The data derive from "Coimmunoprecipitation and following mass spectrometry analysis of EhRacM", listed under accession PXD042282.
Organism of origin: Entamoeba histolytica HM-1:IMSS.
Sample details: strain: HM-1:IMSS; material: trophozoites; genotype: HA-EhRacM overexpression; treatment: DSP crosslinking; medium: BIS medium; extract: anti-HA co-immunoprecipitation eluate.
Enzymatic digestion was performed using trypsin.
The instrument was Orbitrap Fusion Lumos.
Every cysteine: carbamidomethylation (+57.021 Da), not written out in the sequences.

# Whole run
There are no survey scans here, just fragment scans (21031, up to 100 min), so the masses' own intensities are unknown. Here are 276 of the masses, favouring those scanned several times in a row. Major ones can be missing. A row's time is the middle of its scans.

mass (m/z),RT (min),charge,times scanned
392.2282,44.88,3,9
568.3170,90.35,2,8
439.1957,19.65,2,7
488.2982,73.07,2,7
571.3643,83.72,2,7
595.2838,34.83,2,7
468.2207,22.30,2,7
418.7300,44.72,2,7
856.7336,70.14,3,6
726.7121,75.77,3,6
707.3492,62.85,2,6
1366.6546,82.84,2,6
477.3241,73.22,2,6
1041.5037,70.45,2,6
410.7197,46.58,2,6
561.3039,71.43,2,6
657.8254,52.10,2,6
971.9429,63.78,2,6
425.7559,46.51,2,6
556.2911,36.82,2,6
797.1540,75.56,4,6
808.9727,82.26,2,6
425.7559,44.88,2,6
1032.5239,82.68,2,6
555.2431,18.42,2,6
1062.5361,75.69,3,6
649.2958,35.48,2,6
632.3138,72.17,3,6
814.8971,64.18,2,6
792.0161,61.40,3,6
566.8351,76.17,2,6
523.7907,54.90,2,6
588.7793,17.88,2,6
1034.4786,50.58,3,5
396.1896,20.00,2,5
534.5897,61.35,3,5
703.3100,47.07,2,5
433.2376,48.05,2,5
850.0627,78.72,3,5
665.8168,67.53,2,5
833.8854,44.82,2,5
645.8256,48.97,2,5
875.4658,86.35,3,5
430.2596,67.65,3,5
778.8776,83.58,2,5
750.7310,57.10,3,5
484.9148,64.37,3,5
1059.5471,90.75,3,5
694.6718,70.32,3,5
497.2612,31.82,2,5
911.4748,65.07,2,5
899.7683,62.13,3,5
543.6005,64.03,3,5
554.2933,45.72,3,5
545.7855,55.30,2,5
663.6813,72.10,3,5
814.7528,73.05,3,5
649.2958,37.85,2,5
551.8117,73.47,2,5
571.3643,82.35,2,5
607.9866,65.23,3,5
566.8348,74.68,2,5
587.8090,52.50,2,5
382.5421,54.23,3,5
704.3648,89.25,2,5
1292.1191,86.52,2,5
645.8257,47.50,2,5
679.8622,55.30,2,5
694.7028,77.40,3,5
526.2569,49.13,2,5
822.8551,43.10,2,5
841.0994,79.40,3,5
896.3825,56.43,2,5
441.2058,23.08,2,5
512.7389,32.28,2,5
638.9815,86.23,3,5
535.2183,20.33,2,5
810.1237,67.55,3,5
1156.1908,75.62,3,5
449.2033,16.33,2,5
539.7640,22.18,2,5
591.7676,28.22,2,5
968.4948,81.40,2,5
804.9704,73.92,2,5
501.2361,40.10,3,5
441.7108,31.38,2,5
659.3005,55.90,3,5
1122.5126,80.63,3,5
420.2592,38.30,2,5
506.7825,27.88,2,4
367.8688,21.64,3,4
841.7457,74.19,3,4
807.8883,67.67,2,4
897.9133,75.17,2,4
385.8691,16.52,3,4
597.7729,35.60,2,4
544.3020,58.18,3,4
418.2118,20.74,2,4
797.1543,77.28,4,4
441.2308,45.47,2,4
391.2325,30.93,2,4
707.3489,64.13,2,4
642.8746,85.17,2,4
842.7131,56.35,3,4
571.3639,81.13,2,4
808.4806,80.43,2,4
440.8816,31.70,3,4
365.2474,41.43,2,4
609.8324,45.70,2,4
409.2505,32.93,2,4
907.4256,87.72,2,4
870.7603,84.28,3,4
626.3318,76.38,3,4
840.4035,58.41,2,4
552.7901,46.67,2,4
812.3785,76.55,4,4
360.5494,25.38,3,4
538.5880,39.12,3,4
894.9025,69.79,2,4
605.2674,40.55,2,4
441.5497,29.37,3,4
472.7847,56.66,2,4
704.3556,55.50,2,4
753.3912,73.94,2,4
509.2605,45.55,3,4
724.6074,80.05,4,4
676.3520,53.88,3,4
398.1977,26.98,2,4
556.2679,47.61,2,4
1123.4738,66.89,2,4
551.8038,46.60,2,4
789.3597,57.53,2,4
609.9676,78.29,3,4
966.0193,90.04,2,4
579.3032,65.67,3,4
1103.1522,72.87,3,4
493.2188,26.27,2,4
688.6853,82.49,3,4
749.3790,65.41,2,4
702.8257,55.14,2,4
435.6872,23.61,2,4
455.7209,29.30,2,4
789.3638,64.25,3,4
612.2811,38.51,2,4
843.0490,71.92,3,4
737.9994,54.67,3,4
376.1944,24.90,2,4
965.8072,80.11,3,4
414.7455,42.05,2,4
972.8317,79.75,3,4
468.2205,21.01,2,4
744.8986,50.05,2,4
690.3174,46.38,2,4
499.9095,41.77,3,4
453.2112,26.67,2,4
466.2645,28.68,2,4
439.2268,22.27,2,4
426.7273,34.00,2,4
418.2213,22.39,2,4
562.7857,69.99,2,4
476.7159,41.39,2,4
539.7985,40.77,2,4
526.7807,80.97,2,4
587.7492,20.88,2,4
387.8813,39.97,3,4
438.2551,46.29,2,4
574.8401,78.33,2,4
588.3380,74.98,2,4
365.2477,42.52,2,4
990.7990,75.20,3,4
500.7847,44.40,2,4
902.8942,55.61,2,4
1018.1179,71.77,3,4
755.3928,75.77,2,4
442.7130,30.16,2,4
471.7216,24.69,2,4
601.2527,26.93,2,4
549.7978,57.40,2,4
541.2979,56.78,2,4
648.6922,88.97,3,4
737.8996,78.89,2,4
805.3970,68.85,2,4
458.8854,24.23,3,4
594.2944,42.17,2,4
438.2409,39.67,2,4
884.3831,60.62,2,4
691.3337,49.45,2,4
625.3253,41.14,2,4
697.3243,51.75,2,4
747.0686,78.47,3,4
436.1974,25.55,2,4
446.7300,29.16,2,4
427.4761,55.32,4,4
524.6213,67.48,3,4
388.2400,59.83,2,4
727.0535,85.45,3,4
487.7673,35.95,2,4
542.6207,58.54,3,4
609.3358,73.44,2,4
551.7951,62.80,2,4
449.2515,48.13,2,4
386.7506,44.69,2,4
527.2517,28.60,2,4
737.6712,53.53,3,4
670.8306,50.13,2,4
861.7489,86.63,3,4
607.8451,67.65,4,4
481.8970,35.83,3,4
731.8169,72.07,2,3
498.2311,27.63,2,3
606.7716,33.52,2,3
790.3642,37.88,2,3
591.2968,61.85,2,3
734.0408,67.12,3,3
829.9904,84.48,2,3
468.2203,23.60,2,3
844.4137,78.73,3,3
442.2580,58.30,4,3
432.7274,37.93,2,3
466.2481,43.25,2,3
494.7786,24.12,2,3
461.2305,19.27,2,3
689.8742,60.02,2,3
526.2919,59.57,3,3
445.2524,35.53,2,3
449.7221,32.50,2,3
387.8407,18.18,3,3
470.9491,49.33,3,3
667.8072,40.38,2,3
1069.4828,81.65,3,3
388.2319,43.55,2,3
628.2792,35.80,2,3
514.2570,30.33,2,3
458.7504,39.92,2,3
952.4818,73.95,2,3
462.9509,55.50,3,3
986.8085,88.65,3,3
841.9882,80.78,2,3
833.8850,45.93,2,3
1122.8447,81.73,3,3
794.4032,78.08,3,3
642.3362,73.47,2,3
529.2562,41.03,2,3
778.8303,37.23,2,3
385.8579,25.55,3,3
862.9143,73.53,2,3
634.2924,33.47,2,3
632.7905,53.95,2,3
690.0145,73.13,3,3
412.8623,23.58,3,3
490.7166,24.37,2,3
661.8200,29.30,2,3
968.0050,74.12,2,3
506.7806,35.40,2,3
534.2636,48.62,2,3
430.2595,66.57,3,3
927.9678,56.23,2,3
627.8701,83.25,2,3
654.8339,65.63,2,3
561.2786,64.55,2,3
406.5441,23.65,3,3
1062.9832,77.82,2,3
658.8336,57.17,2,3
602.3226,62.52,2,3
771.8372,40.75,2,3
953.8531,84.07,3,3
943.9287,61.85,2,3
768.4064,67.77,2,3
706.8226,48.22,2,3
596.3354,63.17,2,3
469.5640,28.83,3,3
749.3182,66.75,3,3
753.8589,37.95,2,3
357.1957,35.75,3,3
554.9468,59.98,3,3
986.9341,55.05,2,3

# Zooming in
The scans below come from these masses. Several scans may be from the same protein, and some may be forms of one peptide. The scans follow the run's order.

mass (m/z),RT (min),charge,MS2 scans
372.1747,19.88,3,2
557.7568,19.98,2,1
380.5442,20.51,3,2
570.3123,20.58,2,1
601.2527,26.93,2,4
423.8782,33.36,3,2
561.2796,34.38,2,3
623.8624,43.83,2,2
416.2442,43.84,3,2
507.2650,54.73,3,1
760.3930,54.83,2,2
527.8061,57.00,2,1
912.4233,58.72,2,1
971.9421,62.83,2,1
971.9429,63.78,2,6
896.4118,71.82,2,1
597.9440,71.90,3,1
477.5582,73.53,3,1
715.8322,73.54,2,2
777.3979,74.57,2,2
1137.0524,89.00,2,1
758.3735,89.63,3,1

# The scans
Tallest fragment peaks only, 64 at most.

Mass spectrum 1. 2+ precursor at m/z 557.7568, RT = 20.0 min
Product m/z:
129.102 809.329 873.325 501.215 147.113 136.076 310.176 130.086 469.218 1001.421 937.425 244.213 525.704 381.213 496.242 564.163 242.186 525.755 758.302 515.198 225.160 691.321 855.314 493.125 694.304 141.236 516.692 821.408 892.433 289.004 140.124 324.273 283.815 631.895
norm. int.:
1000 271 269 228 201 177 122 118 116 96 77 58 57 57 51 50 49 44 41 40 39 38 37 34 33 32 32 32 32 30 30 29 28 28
First choice: IKDM(ox)DDAYK (prob. 99%)
From: Type A flavoprotein, putative (EHI_096710, B1N2F9)
Peak annotations: 147.11 is y1, 310.18 is y2, 381.21 is y3, 496.24 is y4, 758.30 is y6, 873.33 is y7, 1001.42 is y8, 501.22 is y8^2+, 242.19 is b2, 129.10 is y1-H2O, 130.09 is y1-NH3, 694.30 is y6-CH4SO, 809.33 is y7-CH4SO, 855.31 is y7-H2O, 937.43 is y8-CH4SO, 469.22 is y8-CH4SO^2+, 225.16 is b2-NH3, 525.76 is prec-CH4SO^2+, 493.13 is int DM(ox)DD, 136.08 is Imm-Y

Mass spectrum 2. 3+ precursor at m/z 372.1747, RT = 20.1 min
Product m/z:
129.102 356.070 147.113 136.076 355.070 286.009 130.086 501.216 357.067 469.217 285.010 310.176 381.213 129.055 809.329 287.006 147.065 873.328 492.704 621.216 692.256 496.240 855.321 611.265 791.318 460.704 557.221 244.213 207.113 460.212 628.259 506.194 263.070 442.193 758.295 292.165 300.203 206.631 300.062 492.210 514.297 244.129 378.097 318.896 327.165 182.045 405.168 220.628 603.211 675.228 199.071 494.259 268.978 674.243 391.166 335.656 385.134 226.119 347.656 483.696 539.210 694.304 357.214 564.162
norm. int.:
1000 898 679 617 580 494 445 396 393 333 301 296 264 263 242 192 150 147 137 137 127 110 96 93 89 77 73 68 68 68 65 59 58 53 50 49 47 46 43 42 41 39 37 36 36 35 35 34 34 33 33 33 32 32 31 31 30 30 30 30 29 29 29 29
Same neutral mass as scan 1, at another charge and at about the same time. The peaks in common include scan 1's y1, y2, y3, y4, y6, y7 and y8^2+.
First choice: IKDM(ox)DDAYK (prob. 99%)
From: Type A flavoprotein, putative (EHI_096710, B1N2F9)
Peak annotations: 147.11 is y1, 310.18 is y2, 381.21 is y3, 496.24 is y4, 611.27 is y5, 758.30 is y6, 873.33 is y7, 501.22 is y8^2+, 357.21 is b3, 129.10 is y1-H2O, 130.09 is y1-NH3, 292.17 is y2-H2O, 694.30 is y6-CH4SO, 809.33 is y7-CH4SO, 855.32 is y7-H2O, 469.22 is y8-CH4SO^2+, 492.21 is y8-H2O^2+, 492.70 is y8-NH3^2+, 378.10 is int DM(ox)D, 391.17 is int KDM(ox), 506.19 is int KDM(ox)D, 136.08 is Imm-Y

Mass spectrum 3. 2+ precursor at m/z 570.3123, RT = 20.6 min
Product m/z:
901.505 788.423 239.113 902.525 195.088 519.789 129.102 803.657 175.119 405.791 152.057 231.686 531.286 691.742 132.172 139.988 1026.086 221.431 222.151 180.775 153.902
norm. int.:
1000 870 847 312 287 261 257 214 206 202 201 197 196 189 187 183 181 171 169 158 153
First choice: THIKENIER (prob. 99%)
From: Type A flavoprotein, putative (EHI_096710, B1N2F9)
Peak annotations: 175.12 is y1, 531.29 is y4, 788.42 is y6, 901.51 is y7, 519.79 is y8^2+, 239.11 is b2

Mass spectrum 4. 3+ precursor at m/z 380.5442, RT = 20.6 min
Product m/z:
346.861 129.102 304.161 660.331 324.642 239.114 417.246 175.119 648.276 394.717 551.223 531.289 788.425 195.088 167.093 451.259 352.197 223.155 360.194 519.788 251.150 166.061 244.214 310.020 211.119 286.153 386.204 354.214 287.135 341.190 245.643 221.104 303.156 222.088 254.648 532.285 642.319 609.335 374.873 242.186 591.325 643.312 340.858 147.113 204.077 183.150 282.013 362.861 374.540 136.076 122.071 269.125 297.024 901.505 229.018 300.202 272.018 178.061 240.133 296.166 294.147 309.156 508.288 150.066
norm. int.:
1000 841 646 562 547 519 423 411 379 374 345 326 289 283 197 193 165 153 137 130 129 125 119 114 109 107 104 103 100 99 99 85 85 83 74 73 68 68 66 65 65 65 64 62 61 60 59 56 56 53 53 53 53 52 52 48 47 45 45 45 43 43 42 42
The same neutral mass as scan 3, in a different charge state and at about the same time. The peaks in common include scan 3's b2, y1, y4, y6, y7 and y8^2+.
First choice: THIKENIER (prob. 99%)
From: Type A flavoprotein, putative (EHI_096710, B1N2F9)
Peak annotations: 175.12 is y1, 304.16 is y2, 417.25 is y3, 531.29 is y4, 660.33 is y5, 788.43 is y6, 394.72 is y6^2+, 901.51 is y7, 451.26 is y7^2+, 519.79 is y8^2+, 346.86 is y8^3+, 239.11 is b2, 352.20 is b3, 609.34 is b5, 286.15 is y2-H2O, 287.14 is y2-NH3, 642.32 is y5-H2O, 386.20 is y6-NH3^2+, 221.10 is b2-H2O, 591.33 is b5-H2O, 296.17 is b5-H2O^2+, 211.12 is a2, 374.54 is prec-H2O^3+, 223.16 is int HI-CO, 242.19 is int IK, 251.15 is int HI, 508.29 is int HIKE, 374.87 is prec-H2O^3+ isotope

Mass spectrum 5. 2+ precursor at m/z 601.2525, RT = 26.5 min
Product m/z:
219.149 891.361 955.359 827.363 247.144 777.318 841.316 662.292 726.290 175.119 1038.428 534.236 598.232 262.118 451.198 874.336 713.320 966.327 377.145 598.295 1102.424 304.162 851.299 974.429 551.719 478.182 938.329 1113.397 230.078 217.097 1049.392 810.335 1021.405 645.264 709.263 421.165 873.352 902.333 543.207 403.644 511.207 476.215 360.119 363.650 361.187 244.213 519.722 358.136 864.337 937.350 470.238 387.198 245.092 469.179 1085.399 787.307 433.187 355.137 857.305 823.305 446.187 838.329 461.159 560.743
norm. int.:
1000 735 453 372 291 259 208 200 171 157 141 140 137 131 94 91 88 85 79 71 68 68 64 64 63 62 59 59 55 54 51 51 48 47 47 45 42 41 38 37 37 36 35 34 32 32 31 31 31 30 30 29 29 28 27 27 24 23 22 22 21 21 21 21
First choice: VFNDQM(ox)M(ox)ER (prob. 99%)
From: Type A flavoprotein, putative (EHI_096710, B1N2F9)
Peak annotations: 175.12 is y1, 304.16 is y2, 451.20 is y3, 598.23 is y4, 726.29 is y5, 363.65 is y5^2+, 841.32 is y6, 421.17 is y6^2+, 955.36 is y7, 478.18 is y7^2+, 1102.42 is y8, 551.72 is y8^2+, 247.14 is b2, 361.19 is b3, 476.22 is b4, 387.20 is y3-CH4SO, 433.19 is y3-H2O, 534.24 is y4-CH4SO, 662.29 is y5-CH4SO, 709.26 is y5-NH3, 355.14 is y5-NH3^2+, 777.32 is y6-CH4SO, 823.31 is y6-H2O, 891.36 is y7-CH4SO, 937.35 is y7-H2O, 938.33 is y7-NH3, 446.19 is y7-CH4SO^2+, 469.18 is y7-H2O^2+, 1038.43 is y8-CH4SO, 1085.40 is y8-NH3, 519.72 is y8-CH4SO^2+, 543.21 is y8-NH3^2+, 219.15 is a2, 230.08 is int ND, 262.12 is int FN, 358.14 is int NDQ, 377.15 is int FND

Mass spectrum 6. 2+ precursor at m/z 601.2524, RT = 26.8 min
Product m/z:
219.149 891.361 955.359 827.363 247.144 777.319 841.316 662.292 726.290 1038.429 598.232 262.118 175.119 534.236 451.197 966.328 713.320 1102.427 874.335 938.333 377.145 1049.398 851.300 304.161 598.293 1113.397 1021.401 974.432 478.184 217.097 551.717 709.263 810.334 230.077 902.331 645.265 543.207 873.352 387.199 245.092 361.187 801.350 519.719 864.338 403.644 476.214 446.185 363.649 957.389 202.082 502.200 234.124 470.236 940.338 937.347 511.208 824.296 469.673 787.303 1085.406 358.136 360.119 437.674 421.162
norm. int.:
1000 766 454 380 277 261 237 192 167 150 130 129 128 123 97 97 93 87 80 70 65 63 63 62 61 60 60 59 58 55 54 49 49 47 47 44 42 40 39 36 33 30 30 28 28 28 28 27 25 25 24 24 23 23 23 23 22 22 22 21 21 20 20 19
Same precursor as scan 5 and at about the same time. Shared peaks include scan 5's y5, y5^2+, y6, y6^2+, y7, y7^2+, y8 and y8^2+.
First choice: VFNDQM(ox)M(ox)ER (prob. 99%)
From: Type A flavoprotein, putative (EHI_096710, B1N2F9)
Peak annotations: 175.12 is y1, 304.16 is y2, 451.20 is y3, 598.23 is y4, 726.29 is y5, 363.65 is y5^2+, 841.32 is y6, 421.16 is y6^2+, 955.36 is y7, 478.18 is y7^2+, 1102.43 is y8, 551.72 is y8^2+, 247.14 is b2, 361.19 is b3, 476.21 is b4, 387.20 is y3-CH4SO, 534.24 is y4-CH4SO, 662.29 is y5-CH4SO, 709.26 is y5-NH3, 777.32 is y6-CH4SO, 824.30 is y6-NH3, 891.36 is y7-CH4SO, 937.35 is y7-H2O, 938.33 is y7-NH3, 446.19 is y7-CH4SO^2+, 469.67 is y7-NH3^2+, 1038.43 is y8-CH4SO, 1085.41 is y8-NH3, 519.72 is y8-CH4SO^2+, 543.21 is y8-NH3^2+, 219.15 is a2, 202.08 is int ND-CO, 230.08 is int ND, 234.12 is int FN-CO, 262.12 is int FN, 358.14 is int NDQ, 377.15 is int FND

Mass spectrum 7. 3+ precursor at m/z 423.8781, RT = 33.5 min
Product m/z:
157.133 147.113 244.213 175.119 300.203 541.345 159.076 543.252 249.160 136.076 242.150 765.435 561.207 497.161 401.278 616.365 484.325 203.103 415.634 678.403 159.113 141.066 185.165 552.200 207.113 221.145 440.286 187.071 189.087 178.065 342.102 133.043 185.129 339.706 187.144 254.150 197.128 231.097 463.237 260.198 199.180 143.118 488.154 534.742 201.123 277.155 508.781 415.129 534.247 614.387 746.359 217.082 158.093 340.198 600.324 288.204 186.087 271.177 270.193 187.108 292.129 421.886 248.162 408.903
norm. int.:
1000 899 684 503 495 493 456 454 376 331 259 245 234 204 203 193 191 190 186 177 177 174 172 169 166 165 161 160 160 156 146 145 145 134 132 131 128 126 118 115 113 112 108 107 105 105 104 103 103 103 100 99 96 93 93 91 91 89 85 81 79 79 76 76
First choice: AICCSHGPVLR (prob. 99%)
From: Type A flavoprotein, putative (EHI_096710, B1N2F9)
Peak annotations: 175.12 is y1, 288.20 is y2, 484.33 is y4, 541.35 is y5, 271.18 is y5^2+, 678.40 is y6, 339.71 is y6^2+, 765.44 is y7, 463.24 is y8^2+, 543.25 is y9^2+, 185.13 is b2, 158.09 is y1-NH3, 270.19 is y2-H2O, 534.25 is y9-H2O^2+, 534.74 is y9-NH3^2+, 157.13 is a2, 254.15 is int GPV, 133.04 is Imm-C(cam)

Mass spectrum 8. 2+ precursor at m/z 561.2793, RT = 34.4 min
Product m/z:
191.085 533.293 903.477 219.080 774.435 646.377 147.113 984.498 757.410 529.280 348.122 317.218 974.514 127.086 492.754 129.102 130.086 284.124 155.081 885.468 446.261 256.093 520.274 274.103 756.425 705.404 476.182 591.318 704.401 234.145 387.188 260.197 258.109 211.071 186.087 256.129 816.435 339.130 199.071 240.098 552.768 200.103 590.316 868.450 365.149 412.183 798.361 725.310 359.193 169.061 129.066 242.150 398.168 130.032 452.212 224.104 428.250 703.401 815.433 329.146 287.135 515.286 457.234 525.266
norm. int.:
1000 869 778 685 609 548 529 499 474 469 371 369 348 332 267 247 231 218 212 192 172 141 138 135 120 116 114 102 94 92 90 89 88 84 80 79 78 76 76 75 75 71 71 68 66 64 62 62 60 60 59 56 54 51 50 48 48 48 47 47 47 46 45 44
First choice: M(ox)AEQISEGIK (prob. 99%)
From: Type A flavoprotein, putative (EHI_096710, B1N2F9)
Peak annotations: 147.11 is y1, 260.20 is y2, 317.22 is y3, 446.26 is y4, 533.29 is y5, 646.38 is y6, 774.44 is y7, 903.48 is y8, 974.51 is y9, 219.08 is b2, 348.12 is b3, 476.18 is b4, 129.10 is y1-H2O, 130.09 is y1-NH3, 428.25 is y4-H2O, 515.29 is y5-H2O, 756.43 is y7-H2O, 757.41 is y7-NH3, 885.47 is y8-H2O, 155.08 is b2-CH4SO, 284.12 is b3-CH4SO, 412.18 is b4-CH4SO, 525.27 is b5-CH4SO, 798.36 is b8-CH4SO, 191.09 is a2, 529.28 is prec-CH4SO^2+, 552.77 is prec-NH3^2+, 240.10 is int EQ-H2O, 242.15 is int QI, 256.09 is int SEG-H2O, 258.11 is int EQ, 274.10 is int SEG, 329.15 is int AEQ, 387.19 is int ISEG

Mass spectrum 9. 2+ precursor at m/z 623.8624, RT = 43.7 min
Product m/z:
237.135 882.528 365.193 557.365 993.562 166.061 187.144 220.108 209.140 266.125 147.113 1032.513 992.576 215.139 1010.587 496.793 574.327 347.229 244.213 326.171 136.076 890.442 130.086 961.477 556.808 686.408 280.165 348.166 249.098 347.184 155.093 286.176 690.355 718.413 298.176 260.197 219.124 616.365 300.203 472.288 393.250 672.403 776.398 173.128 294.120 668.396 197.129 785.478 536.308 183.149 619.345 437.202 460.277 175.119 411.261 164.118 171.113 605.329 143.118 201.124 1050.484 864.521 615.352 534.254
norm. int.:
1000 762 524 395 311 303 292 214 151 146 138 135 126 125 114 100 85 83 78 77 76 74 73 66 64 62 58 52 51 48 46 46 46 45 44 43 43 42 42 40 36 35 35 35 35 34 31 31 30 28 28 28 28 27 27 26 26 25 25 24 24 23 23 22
First choice: VHQPVEPLSIK (prob. 99%)
From: Type A flavoprotein, putative (EHI_096710, B1N2F9)
Peak annotations: 147.11 is y1, 260.20 is y2, 347.23 is y3, 557.37 is y5, 686.41 is y6, 785.48 is y7, 882.53 is y8, 1010.59 is y9, 574.33 is y10^2+, 237.14 is b2, 365.19 is b3, 690.36 is b6, 130.09 is y1-NH3, 668.40 is y6-H2O, 864.52 is y8-H2O, 992.58 is y9-H2O, 993.56 is y9-NH3, 496.79 is y9-H2O^2+, 219.12 is b2-H2O, 347.18 is b3-H2O, 348.17 is b3-NH3, 209.14 is a2, 615.35 is prec-NH3^2+, 173.13 is int LS-CO, 197.13 is int PV, 201.12 is int LS, 266.13 is int HQ, 280.17 is int PLS-H2O, 298.18 is int PLS, 326.17 is int PVE, 411.26 is int PLSI, 536.31 is int PVEPL
Likely co-fragmented peptide: TLAANCGVDVVK, 2+, precursor 623.83. Ions: 215.14 is b2, 286.18 is b3, 460.28 is y4, 616.37 is y6, 776.40 is y7, 890.44 is y8, 961.48 is y9, 1032.51 is y10

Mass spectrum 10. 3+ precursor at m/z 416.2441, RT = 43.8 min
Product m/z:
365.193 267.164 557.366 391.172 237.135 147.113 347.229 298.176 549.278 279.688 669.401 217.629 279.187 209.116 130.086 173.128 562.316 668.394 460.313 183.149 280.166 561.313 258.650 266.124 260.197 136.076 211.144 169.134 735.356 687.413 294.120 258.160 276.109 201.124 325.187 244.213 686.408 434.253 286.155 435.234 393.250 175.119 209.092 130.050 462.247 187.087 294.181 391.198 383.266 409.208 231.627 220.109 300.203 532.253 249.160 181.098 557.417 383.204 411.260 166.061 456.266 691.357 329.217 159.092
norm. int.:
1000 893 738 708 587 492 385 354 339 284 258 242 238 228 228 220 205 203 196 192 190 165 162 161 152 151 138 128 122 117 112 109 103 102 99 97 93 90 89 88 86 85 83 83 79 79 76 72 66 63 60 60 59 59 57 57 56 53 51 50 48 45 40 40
The same neutral mass as scan 9, at another charge and at about the same time. Recurring here: that scan's b2, b3, y1, y2, y3, y5 and y6.
First choice: VHQPVEPLSIK (prob. 99%)
From: Type A flavoprotein, putative (EHI_096710, B1N2F9)
Peak annotations: 147.11 is y1, 260.20 is y2, 347.23 is y3, 460.31 is y4, 557.37 is y5, 279.19 is y5^2+, 686.41 is y6, 237.14 is b2, 365.19 is b3, 462.25 is b4, 231.63 is b4^2+, 561.31 is b5, 130.09 is y1-NH3, 329.22 is y3-H2O, 668.39 is y6-H2O, 434.25 is a4, 280.17 is int PLS-H2O, 298.18 is int PLS, 325.19 is int QPV, 411.26 is int PLSI

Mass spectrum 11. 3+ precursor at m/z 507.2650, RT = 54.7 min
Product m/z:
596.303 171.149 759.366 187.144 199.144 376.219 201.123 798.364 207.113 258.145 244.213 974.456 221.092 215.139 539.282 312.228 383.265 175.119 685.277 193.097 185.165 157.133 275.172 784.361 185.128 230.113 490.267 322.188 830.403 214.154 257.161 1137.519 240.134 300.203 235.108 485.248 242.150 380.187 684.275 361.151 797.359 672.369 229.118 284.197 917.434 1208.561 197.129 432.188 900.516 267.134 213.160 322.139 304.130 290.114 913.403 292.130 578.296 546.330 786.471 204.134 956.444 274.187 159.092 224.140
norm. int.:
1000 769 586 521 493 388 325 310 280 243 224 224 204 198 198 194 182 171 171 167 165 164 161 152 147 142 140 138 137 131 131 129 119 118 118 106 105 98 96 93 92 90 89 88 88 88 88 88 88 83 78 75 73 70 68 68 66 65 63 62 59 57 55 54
First choice: VVIAYGSAYGYTQK (prob. 99%)
From: Type A flavoprotein, putative (EHI_096710, B1N2F9)
Peak annotations: 275.17 is y2, 376.22 is y3, 539.28 is y4, 596.30 is y5, 759.37 is y6, 380.19 is y6^2+, 830.40 is y7, 917.43 is y8, 974.46 is y9, 1137.52 is y10, 1208.56 is y11, 199.14 is b2, 312.23 is b3, 383.27 is b4, 546.33 is b5, 257.16 is y2-H2O, 258.15 is y2-NH3, 578.30 is y5-H2O, 956.44 is y9-H2O, 672.37 is b7-H2O, 171.15 is a2, 157.13 is int IA-CO, 185.13 is int IA, 185.17 is int VI-CO, 193.10 is int YG-CO, 207.11 is int AY-CO, 213.16 is int VI, 221.09 is int YG, 230.11 is int TQ, 235.11 is int AY, 284.20 is int VIA, 292.13 is int AYG, 304.13 is int SAY-H2O, 322.14 is int SAY

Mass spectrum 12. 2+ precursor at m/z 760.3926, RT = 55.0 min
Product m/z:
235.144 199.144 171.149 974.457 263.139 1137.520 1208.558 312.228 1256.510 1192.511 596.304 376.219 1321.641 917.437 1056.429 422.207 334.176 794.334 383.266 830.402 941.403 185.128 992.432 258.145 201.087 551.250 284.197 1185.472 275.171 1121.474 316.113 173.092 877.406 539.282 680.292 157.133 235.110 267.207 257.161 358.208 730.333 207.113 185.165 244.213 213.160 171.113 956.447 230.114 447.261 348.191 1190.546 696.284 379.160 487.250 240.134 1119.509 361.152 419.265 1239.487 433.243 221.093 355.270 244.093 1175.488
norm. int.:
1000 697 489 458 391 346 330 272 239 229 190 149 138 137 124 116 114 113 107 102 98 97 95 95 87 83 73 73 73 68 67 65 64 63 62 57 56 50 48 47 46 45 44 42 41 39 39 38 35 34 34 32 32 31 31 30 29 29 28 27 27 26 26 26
The same neutral mass as scan 11, in a different charge state and at about the same time. The peaks in common include that scan's y3, y4, y5, y7, y8, y9, y10 and y11.
First choice: VVIAYGSAYGYTQK (prob. 99%)
From: Type A flavoprotein, putative (EHI_096710, B1N2F9)
Peak annotations: 275.17 is y2, 376.22 is y3, 539.28 is y4, 596.30 is y5, 830.40 is y7, 917.44 is y8, 974.46 is y9, 1137.52 is y10, 1208.56 is y11, 1321.64 is y12, 199.14 is b2, 312.23 is b3, 383.27 is b4, 257.16 is y2-H2O, 258.15 is y2-NH3, 358.21 is y3-H2O, 956.45 is y9-H2O, 1119.51 is y10-H2O, 1190.55 is y11-H2O, 171.15 is a2, 355.27 is a4, 157.13 is int IA-CO, 185.13 is int IA, 185.17 is int VI-CO, 207.11 is int AY-CO, 213.16 is int VI, 221.09 is int YG, 230.11 is int TQ, 235.11 is int AY, 284.20 is int VIA, 348.19 is int IAY, 379.16 is int AYGS, 447.26 is int VIAY

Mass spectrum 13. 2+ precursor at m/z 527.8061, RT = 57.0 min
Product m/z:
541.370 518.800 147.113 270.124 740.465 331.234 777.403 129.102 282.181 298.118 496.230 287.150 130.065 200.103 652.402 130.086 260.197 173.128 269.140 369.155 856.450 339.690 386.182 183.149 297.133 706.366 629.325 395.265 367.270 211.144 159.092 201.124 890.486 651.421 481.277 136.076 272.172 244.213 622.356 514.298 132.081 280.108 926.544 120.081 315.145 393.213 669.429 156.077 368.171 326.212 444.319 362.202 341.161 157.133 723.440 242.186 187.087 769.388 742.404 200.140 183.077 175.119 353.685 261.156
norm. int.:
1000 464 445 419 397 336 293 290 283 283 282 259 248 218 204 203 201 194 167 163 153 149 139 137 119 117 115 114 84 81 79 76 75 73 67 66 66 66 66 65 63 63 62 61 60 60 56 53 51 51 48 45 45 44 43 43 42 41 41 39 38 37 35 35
First choice: QWAQPIALK (prob. 99%)
From: Type A flavoprotein, putative (EHI_096710, B1N2F9)
Peak annotations: 147.11 is y1, 260.20 is y2, 331.23 is y3, 444.32 is y4, 541.37 is y5, 669.43 is y6, 740.47 is y7, 926.54 is y8, 315.15 is b2, 386.18 is b3, 129.10 is y1-H2O, 130.09 is y1-NH3, 242.19 is y2-H2O, 652.40 is y6-NH3, 723.44 is y7-NH3, 297.13 is b2-H2O, 298.12 is b2-NH3, 368.17 is b3-H2O, 369.16 is b3-NH3, 496.23 is b4-H2O, 706.37 is b6-H2O, 777.40 is b7-H2O, 890.49 is b8-H2O, 287.15 is a2, 518.80 is prec-H2O^2+, 183.15 is int PI-CO, 200.10 is int AQ, 211.14 is int PI, 282.18 is int PIA, 395.27 is int PIAL, 159.09 is Imm-W
Likely co-fragmented peptide: SINIDLEPR, 2+, precursor 528.79. Ions: 175.12 is y1, 201.12 is b2, 272.17 is y2, 514.30 is y4, 629.33 is y5, 742.40 is y6, 856.45 is y7

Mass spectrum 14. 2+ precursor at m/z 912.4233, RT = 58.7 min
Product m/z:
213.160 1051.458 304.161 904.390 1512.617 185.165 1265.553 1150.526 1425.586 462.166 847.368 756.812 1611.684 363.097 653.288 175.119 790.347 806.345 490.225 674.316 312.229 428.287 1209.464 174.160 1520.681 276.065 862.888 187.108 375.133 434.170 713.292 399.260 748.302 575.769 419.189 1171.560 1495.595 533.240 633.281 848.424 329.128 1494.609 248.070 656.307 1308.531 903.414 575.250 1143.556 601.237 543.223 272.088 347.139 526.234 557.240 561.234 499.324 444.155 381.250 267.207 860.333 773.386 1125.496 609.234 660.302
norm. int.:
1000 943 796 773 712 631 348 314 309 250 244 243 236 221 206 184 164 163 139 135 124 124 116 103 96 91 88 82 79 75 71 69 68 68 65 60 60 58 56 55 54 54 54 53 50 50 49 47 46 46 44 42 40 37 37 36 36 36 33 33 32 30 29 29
First choice: VLVSCDVFGGHYADER (prob. 99%)
From: Type A flavoprotein, putative (EHI_096710, B1N2F9)
Peak annotations: 175.12 is y1, 304.16 is y2, 419.19 is y3, 490.23 is y4, 653.29 is y5, 790.35 is y6, 847.37 is y7, 904.39 is y8, 1051.46 is y9, 526.23 is y9^2+, 1150.53 is y10, 575.77 is y10^2+, 1265.55 is y11, 633.28 is y11^2+, 1425.59 is y12, 713.29 is y12^2+, 1512.62 is y13, 756.81 is y13^2+, 1611.68 is y14, 806.35 is y14^2+, 862.89 is y15^2+, 213.16 is b2, 312.23 is b3, 399.26 is b4, 674.32 is b6, 773.39 is b7, 1171.56 is b11, 1520.68 is b14, 1494.61 is y13-H2O, 1495.60 is y13-NH3, 748.30 is y13-NH3^2+, 381.25 is b4-H2O, 656.31 is b6-H2O, 185.17 is a2, 1143.56 is a11, 903.41 is prec-H2O^2+, 187.11 is int VS, 248.07 is int SC, 276.07 is int CD, 329.13 is int VSC-H2O, 347.14 is int VSC, 363.10 is int SCD, 375.13 is int CDV, 462.17 is int VSCD

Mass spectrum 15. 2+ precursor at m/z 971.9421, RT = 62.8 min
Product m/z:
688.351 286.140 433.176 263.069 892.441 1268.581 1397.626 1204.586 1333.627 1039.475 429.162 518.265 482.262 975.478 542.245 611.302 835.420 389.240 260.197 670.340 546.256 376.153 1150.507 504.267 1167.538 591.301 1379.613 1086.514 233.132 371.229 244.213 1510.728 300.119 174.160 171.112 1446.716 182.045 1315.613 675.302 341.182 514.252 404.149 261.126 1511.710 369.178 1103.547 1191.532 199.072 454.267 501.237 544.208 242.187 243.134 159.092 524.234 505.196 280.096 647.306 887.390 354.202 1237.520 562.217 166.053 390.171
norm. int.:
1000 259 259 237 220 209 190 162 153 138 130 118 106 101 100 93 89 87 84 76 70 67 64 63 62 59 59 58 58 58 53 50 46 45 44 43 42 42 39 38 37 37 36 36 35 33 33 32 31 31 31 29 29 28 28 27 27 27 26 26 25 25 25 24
First choice: GLDM(ox)IETQM(ox)GFPSDELK (prob. 99%)
From: Type A flavoprotein, putative (EHI_096710, B1N2F9)
Peak annotations: 260.20 is y2, 389.24 is y3, 504.27 is y4, 591.30 is y5, 688.35 is y6, 835.42 is y7, 892.44 is y8, 1039.48 is y9, 1167.54 is y10, 1268.58 is y11, 1397.63 is y12, 171.11 is b2, 286.14 is b3, 433.18 is b4, 546.26 is b5, 675.30 is b6, 242.19 is y2-H2O, 371.23 is y3-H2O, 670.34 is y6-H2O, 975.48 is y9-CH4SO, 1150.51 is y10-NH3, 1204.59 is y11-CH4SO, 1333.63 is y12-CH4SO, 1379.61 is y12-H2O, 1446.72 is y13-CH4SO, 369.18 is b4-CH4SO, 482.26 is b5-CH4SO, 611.30 is b6-CH4SO, 887.39 is b8-NH3, 1191.53 is b11-CH4SO, 1237.52 is b11-H2O, 518.27 is a5, 647.31 is a6, 233.13 is int M(ox)I-CO, 243.13 is int IE, 261.13 is int M(ox)I, 263.07 is int DM(ox), 300.12 is int PSD, 376.15 is int LDM(ox), 390.17 is int M(ox)IE, 429.16 is int PSDE, 505.20 is int DM(ox)IE, 542.25 is int PSDEL

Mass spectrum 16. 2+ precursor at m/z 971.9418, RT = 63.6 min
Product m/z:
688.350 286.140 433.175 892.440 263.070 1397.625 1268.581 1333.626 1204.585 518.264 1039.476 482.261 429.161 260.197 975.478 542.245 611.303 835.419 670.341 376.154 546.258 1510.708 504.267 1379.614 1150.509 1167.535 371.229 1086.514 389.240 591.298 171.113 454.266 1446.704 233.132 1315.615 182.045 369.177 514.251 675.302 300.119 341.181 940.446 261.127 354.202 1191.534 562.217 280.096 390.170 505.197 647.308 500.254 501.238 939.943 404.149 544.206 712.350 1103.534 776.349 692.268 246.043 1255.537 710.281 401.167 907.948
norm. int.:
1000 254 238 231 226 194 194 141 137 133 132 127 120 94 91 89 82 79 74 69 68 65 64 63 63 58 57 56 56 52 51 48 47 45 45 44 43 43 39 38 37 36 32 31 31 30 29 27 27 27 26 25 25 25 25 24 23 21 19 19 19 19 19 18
Same precursor as scan 15. The peaks in common include that scan's y5, y6, y7, y8, y9, y10, y11 and y12.
First choice: GLDM(ox)IETQM(ox)GFPSDELK (prob. 99%)
From: Type A flavoprotein, putative (EHI_096710, B1N2F9)
Peak annotations: 260.20 is y2, 389.24 is y3, 504.27 is y4, 591.30 is y5, 688.35 is y6, 835.42 is y7, 892.44 is y8, 1039.48 is y9, 1167.54 is y10, 1268.58 is y11, 1397.63 is y12, 1510.71 is y13, 171.11 is b2, 286.14 is b3, 433.18 is b4, 546.26 is b5, 675.30 is b6, 776.35 is b7, 1255.54 is b11, 371.23 is y3-H2O, 670.34 is y6-H2O, 975.48 is y9-CH4SO, 1103.53 is y10-CH4SO, 1150.51 is y10-NH3, 1204.59 is y11-CH4SO, 1333.63 is y12-CH4SO, 1379.61 is y12-H2O, 1446.70 is y13-CH4SO, 369.18 is b4-CH4SO, 482.26 is b5-CH4SO, 611.30 is b6-CH4SO, 712.35 is b7-CH4SO, 1191.53 is b11-CH4SO, 518.26 is a5, 647.31 is a6, 939.94 is prec-CH4SO^2+, 233.13 is int M(ox)I-CO, 261.13 is int M(ox)I, 263.07 is int DM(ox), 300.12 is int PSD, 376.15 is int LDM(ox), 390.17 is int M(ox)IE, 429.16 is int PSDE, 505.20 is int DM(ox)IE, 542.25 is int PSDEL, 940.45 is prec-CH4SO^2+ isotope

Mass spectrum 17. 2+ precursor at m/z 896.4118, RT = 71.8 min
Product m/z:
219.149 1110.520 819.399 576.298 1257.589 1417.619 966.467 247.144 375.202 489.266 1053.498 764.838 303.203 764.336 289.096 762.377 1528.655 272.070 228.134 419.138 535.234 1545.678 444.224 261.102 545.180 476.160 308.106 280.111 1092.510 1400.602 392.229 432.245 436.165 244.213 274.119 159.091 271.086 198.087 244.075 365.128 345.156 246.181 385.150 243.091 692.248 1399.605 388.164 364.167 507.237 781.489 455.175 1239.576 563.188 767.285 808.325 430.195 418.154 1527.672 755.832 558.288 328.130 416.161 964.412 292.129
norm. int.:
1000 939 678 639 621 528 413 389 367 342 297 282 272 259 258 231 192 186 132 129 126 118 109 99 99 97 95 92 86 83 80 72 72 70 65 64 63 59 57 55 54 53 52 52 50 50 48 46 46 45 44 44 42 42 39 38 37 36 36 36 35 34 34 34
First choice: FVQCFGSFGWSGEGVK (prob. 99%)
From: Type A flavoprotein, putative (EHI_096710, B1N2F9)
Peak annotations: 246.18 is y2, 303.20 is y3, 432.25 is y4, 489.27 is y5, 576.30 is y6, 762.38 is y7, 819.40 is y8, 966.47 is y9, 1053.50 is y10, 1110.52 is y11, 1257.59 is y12, 1417.62 is y13, 1545.68 is y14, 247.14 is b2, 375.20 is b3, 535.23 is b4, 558.29 is y6-H2O, 1092.51 is y11-H2O, 1239.58 is y12-H2O, 1399.61 is y13-H2O, 1400.60 is y13-NH3, 1527.67 is y14-H2O, 764.34 is y14-H2O^2+, 219.15 is a2, 507.24 is a4, 228.13 is int VQ, 261.10 is int QC-CO, 274.12 is int WS, 280.11 is int CF-CO, 289.10 is int QC, 292.13 is int FGS, 308.11 is int CF, 365.13 is int CFG, 388.16 is int VQC, 436.17 is int QCF, 159.09 is Imm-W, 764.84 is y14-H2O^2+ isotope

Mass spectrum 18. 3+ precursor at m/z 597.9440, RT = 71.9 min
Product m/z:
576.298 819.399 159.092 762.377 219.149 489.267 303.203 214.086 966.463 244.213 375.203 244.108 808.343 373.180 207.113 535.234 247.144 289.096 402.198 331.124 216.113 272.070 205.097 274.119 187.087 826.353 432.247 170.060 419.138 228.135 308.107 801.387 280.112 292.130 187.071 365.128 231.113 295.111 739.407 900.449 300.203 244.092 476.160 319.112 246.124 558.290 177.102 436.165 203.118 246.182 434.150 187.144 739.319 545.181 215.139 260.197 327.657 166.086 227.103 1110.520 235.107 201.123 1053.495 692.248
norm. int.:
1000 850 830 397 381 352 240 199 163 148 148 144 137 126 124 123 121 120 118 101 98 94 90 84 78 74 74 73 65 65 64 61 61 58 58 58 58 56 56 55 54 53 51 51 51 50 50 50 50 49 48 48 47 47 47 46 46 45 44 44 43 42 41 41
Same neutral mass as scan 17, in a different charge state and at about the same time. Recurring here: that scan's y4, y5, y6, y7, y8, y9, y10 and y11.
First choice: FVQCFGSFGWSGEGVK (prob. 99%)
From: Type A flavoprotein, putative (EHI_096710, B1N2F9)
Peak annotations: 246.18 is y2, 303.20 is y3, 432.25 is y4, 489.27 is y5, 576.30 is y6, 762.38 is y7, 819.40 is y8, 966.46 is y9, 1053.50 is y10, 1110.52 is y11, 247.14 is b2, 375.20 is b3, 535.23 is b4, 739.32 is b6, 826.35 is b7, 558.29 is y6-H2O, 373.18 is y7-NH3^2+, 801.39 is y8-H2O, 808.34 is b7-H2O, 219.15 is a2, 177.10 is int FG-CO, 187.07 is int GE, 205.10 is int FG, 207.11 is int SF-CO, 216.11 is int GW-CO, 228.14 is int VQ, 235.11 is int SF, 244.09 is int GEG, 244.11 is int GW, 246.12 is int WS-CO, 274.12 is int WS, 280.11 is int CF-CO, 289.10 is int QC, 292.13 is int FGS, 308.11 is int CF, 331.12 is int SGEG, 365.13 is int CFG, 436.17 is int QCF, 159.09 is Imm-W

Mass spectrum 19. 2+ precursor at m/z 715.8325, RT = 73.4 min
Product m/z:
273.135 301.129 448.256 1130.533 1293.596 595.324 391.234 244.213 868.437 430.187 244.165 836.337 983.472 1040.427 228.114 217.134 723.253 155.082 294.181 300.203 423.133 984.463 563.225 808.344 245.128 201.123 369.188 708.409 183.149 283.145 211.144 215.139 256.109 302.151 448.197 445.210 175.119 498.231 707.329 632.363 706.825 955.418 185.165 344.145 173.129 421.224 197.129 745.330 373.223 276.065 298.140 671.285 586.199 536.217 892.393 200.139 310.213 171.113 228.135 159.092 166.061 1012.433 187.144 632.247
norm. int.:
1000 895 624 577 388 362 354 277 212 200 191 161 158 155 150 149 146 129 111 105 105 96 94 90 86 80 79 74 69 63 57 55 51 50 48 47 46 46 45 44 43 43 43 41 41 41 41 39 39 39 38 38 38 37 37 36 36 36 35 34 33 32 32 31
First choice: HYFDCIFGPFK (prob. 99%)
From: Type A flavoprotein, putative (EHI_096710, B1N2F9)
Peak annotations: 294.18 is y2, 391.23 is y3, 448.26 is y4, 595.32 is y5, 708.41 is y6, 868.44 is y7, 983.47 is y8, 1130.53 is y9, 1293.60 is y10, 301.13 is b2, 448.20 is b3, 563.23 is b4, 723.25 is b5, 836.34 is b6, 1040.43 is b8, 373.22 is y3-H2O, 430.19 is b3-H2O, 273.14 is a2, 808.34 is a6, 1012.43 is a8, 706.83 is prec-H2O^2+, 155.08 is int GP, 217.13 is int PF-CO, 245.13 is int PF, 276.07 is int DC, 302.15 is int FGP, 423.13 is int FDC, 536.22 is int FDCI, 586.20 is int YFDC, 707.33 is prec-H2O^2+ isotope

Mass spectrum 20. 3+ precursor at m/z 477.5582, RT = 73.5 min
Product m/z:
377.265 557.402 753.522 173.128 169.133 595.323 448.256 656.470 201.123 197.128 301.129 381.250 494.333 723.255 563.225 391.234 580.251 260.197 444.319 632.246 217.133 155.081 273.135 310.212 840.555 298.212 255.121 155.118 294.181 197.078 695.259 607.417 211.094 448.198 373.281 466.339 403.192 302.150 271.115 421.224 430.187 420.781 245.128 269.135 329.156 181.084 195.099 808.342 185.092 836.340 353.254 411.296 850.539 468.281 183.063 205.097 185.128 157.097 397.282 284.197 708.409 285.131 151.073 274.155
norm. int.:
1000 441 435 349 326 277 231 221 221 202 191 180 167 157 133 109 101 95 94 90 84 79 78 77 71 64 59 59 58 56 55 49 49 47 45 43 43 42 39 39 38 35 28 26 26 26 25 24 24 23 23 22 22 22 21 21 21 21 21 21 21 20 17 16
The same neutral mass as scan 19, in a different charge state and at about the same time. Recurring here: scan 19's b4, b5, b6, y2, y3, y4, y5 and y6.
First choice: HYFDCIFGPFK (prob. 99%)
From: Type A flavoprotein, putative (EHI_096710, B1N2F9)
Peak annotations: 294.18 is y2, 391.23 is y3, 448.26 is y4, 595.32 is y5, 708.41 is y6, 301.13 is b2, 448.20 is b3, 563.23 is b4, 723.26 is b5, 836.34 is b6, 430.19 is b3-H2O, 273.14 is a2, 695.26 is a5, 808.34 is a6, 302.15 is int FGP
Likely co-fragmented peptide: LSPVLAILK, 2+, precursor 477.32. Ions: 201.12 is b2, 260.20 is y2, 373.28 is y3, 444.32 is y4, 557.40 is y5, 656.47 is y6, 753.52 is y7, 840.56 is y8

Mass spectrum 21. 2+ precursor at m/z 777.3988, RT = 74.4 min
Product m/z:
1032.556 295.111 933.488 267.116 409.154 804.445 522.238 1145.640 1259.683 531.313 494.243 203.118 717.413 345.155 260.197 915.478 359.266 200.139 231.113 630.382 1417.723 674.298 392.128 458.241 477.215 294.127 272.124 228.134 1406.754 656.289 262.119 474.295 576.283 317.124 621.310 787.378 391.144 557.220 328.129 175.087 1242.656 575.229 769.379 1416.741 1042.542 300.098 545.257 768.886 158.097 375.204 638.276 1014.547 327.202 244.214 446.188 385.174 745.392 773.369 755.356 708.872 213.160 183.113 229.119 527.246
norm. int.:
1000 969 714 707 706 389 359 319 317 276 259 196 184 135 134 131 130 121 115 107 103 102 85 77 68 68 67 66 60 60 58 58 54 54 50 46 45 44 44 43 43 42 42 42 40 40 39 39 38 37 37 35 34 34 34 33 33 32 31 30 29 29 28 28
First choice: M(ox)FNIVESSVGDVLK (prob. 99%)
From: Type A flavoprotein, putative (EHI_096710, B1N2F9)
Peak annotations: 260.20 is y2, 359.27 is y3, 474.30 is y4, 531.31 is y5, 630.38 is y6, 717.41 is y7, 804.45 is y8, 933.49 is y9, 1032.56 is y10, 1145.64 is y11, 1259.68 is y12, 1406.75 is y13, 295.11 is b2, 409.15 is b3, 522.24 is b4, 621.31 is b5, 915.48 is y9-H2O, 458.24 is y9-H2O^2+, 1014.55 is y10-H2O, 1242.66 is y12-NH3, 231.11 is b2-CH4SO, 345.16 is b3-CH4SO, 391.14 is b3-H2O, 392.13 is b3-NH3, 267.12 is a2, 494.24 is a4, 768.89 is prec-NH3^2+, 200.14 is int NI-CO, 213.16 is int IV, 228.13 is int NI, 229.12 is int VE, 262.12 is int FN, 272.12 is int VGD, 327.20 is int NIV, 375.20 is int FNI

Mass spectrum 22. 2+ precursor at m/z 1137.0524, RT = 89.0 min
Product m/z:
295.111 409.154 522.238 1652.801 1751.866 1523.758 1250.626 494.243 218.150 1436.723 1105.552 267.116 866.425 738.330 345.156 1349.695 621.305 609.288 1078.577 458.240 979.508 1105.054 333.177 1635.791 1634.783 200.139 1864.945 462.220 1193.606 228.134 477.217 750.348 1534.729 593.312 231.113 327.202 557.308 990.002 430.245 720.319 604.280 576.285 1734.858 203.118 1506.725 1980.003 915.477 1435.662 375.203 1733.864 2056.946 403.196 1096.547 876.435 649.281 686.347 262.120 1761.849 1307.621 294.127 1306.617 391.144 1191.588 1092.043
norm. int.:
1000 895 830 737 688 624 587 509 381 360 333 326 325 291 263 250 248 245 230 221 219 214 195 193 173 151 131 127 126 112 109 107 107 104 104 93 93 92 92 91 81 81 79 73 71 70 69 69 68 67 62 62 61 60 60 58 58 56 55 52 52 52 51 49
Compared with scan 21, this peptide measures about 719.31 Da heavier. The peaks in common include scan 21's b2, b3, b4 and b5. Shifted by that mass: scan 21's y2 to 979.51 (y8 here), y3 to 1078.58 (y9 here), y4 to 1193.61 (y10 here), y5 to 1250.63 (y11 here), y6 to 1349.70 (y12 here).
First choice: M(ox)FNIVESSVGDVLKEFEDAK (prob. 99%)
From: Type A flavoprotein, putative (EHI_096710, B1N2F9)
Peak annotations: 218.15 is y2, 333.18 is y3, 462.22 is y4, 609.29 is y5, 738.33 is y6, 866.43 is y7, 979.51 is y8, 1078.58 is y9, 1193.61 is y10, 1250.63 is y11, 1349.70 is y12, 1436.72 is y13, 1523.76 is y14, 1652.80 is y15, 1751.87 is y16, 876.44 is y16^2+, 1864.95 is y17, 990.00 is y18^2+, 295.11 is b2, 409.15 is b3, 522.24 is b4, 621.31 is b5, 750.35 is b6, 200.14 is y2-H2O, 720.32 is y6-H2O, 1506.73 is y14-NH3, 1634.78 is y15-H2O, 1733.86 is y16-H2O, 231.11 is b2-CH4SO, 345.16 is b3-CH4SO, 391.14 is b3-H2O, 458.24 is b4-CH4SO, 557.31 is b5-CH4SO, 604.28 is b5-NH3, 686.35 is b6-CH4SO, 267.12 is a2, 494.24 is a4, 593.31 is a5, 1105.05 is prec-CH4SO^2+, 228.13 is int NI, 262.12 is int FN, 327.20 is int NIV, 375.20 is int FNI, 1105.55 is prec-CH4SO^2+ isotope, 1635.79 is y15-H2O isotope, 1734.86 is y16-H2O isotope

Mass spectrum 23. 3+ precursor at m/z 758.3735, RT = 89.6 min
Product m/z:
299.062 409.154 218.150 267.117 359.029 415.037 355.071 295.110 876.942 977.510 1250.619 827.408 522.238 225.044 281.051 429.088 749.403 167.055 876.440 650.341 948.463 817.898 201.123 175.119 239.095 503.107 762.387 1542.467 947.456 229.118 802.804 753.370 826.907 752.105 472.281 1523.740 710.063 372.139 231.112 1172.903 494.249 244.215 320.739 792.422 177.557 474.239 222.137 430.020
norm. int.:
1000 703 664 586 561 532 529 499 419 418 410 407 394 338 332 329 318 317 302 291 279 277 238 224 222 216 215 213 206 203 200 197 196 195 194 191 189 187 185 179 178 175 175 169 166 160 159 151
Same neutral mass as scan 22, at another charge. The peaks in common include scan 22's b2, b3, b4, y2, y11, y14 and y16^2+.
First choice: M(ox)FNIVESSVGDVLKEFEDAK (prob. 90%)
From: Type A flavoprotein, putative (EHI_096710, B1N2F9)
Peak annotations: 218.15 is y2, 1250.62 is y11, 1523.74 is y14, 762.39 is y14^2+, 826.91 is y15^2+, 876.44 is y16^2+, 295.11 is b2, 409.15 is b3, 522.24 is b4, 201.12 is y2-NH3, 753.37 is y14-H2O^2+, 817.90 is y15-H2O^2+, 231.11 is b2-CH4SO, 267.12 is a2, 876.94 is y16^2+ isotope

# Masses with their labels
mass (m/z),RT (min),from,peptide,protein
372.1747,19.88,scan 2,IKDM(ox)DDAYK,"Type A flavoprotein, putative (B1N2F9)"
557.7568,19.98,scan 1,IKDM(ox)DDAYK,"Type A flavoprotein, putative (B1N2F9)"
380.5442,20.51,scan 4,THIKENIER,"Type A flavoprotein, putative (B1N2F9)"
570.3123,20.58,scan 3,THIKENIER,"Type A flavoprotein, putative (B1N2F9)"
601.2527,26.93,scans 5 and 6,VFNDQM(ox)M(ox)ER,"Type A flavoprotein, putative (B1N2F9)"
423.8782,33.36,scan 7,AICCSHGPVLR,"Type A flavoprotein, putative (B1N2F9)"
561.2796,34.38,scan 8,M(ox)AEQISEGIK,"Type A flavoprotein, putative (B1N2F9)"
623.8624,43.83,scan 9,VHQPVEPLSIK,"Type A flavoprotein, putative (B1N2F9)"
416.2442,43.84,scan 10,VHQPVEPLSIK,"Type A flavoprotein, putative (B1N2F9)"
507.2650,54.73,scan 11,VVIAYGSAYGYTQK,"Type A flavoprotein, putative (B1N2F9)"
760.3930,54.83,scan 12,VVIAYGSAYGYTQK,"Type A flavoprotein, putative (B1N2F9)"
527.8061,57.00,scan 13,QWAQPIALK,"Type A flavoprotein, putative (B1N2F9)"
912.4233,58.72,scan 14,VLVSCDVFGGHYADER,"Type A flavoprotein, putative (B1N2F9)"
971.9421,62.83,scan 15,GLDM(ox)IETQM(ox)GFPSDELK,"Type A flavoprotein, putative (B1N2F9)"
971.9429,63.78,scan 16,GLDM(ox)IETQM(ox)GFPSDELK,"Type A flavoprotein, putative (B1N2F9)"
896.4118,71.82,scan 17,FVQCFGSFGWSGEGVK,"Type A flavoprotein, putative (B1N2F9)"
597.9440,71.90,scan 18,FVQCFGSFGWSGEGVK,"Type A flavoprotein, putative (B1N2F9)"
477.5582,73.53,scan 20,HYFDCIFGPFK,"Type A flavoprotein, putative (B1N2F9)"
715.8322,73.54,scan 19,HYFDCIFGPFK,"Type A flavoprotein, putative (B1N2F9)"
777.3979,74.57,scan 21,M(ox)FNIVESSVGDVLK,"Type A flavoprotein, putative (B1N2F9)"
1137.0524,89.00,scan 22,M(ox)FNIVESSVGDVLKEFEDAK,"Type A flavoprotein, putative (B1N2F9)"
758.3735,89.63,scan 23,M(ox)FNIVESSVGDVLKEFEDAK,"Type A flavoprotein, putative (B1N2F9)"

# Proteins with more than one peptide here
- Scans 1, 2, 3, 4, 5, 6, 7, 8, 9, 10, 11, 12, 13, 14, 15, 16, 17, 18, 19, 20, 21, 22 and 23: 14 peptides of Type A flavoprotein, putative (EHI_096710, B1N2F9). These scans cover residues 163-207, 213-249, 252-260, 263-286, 294-313, 346-361 and 372-382 of its 406 residues.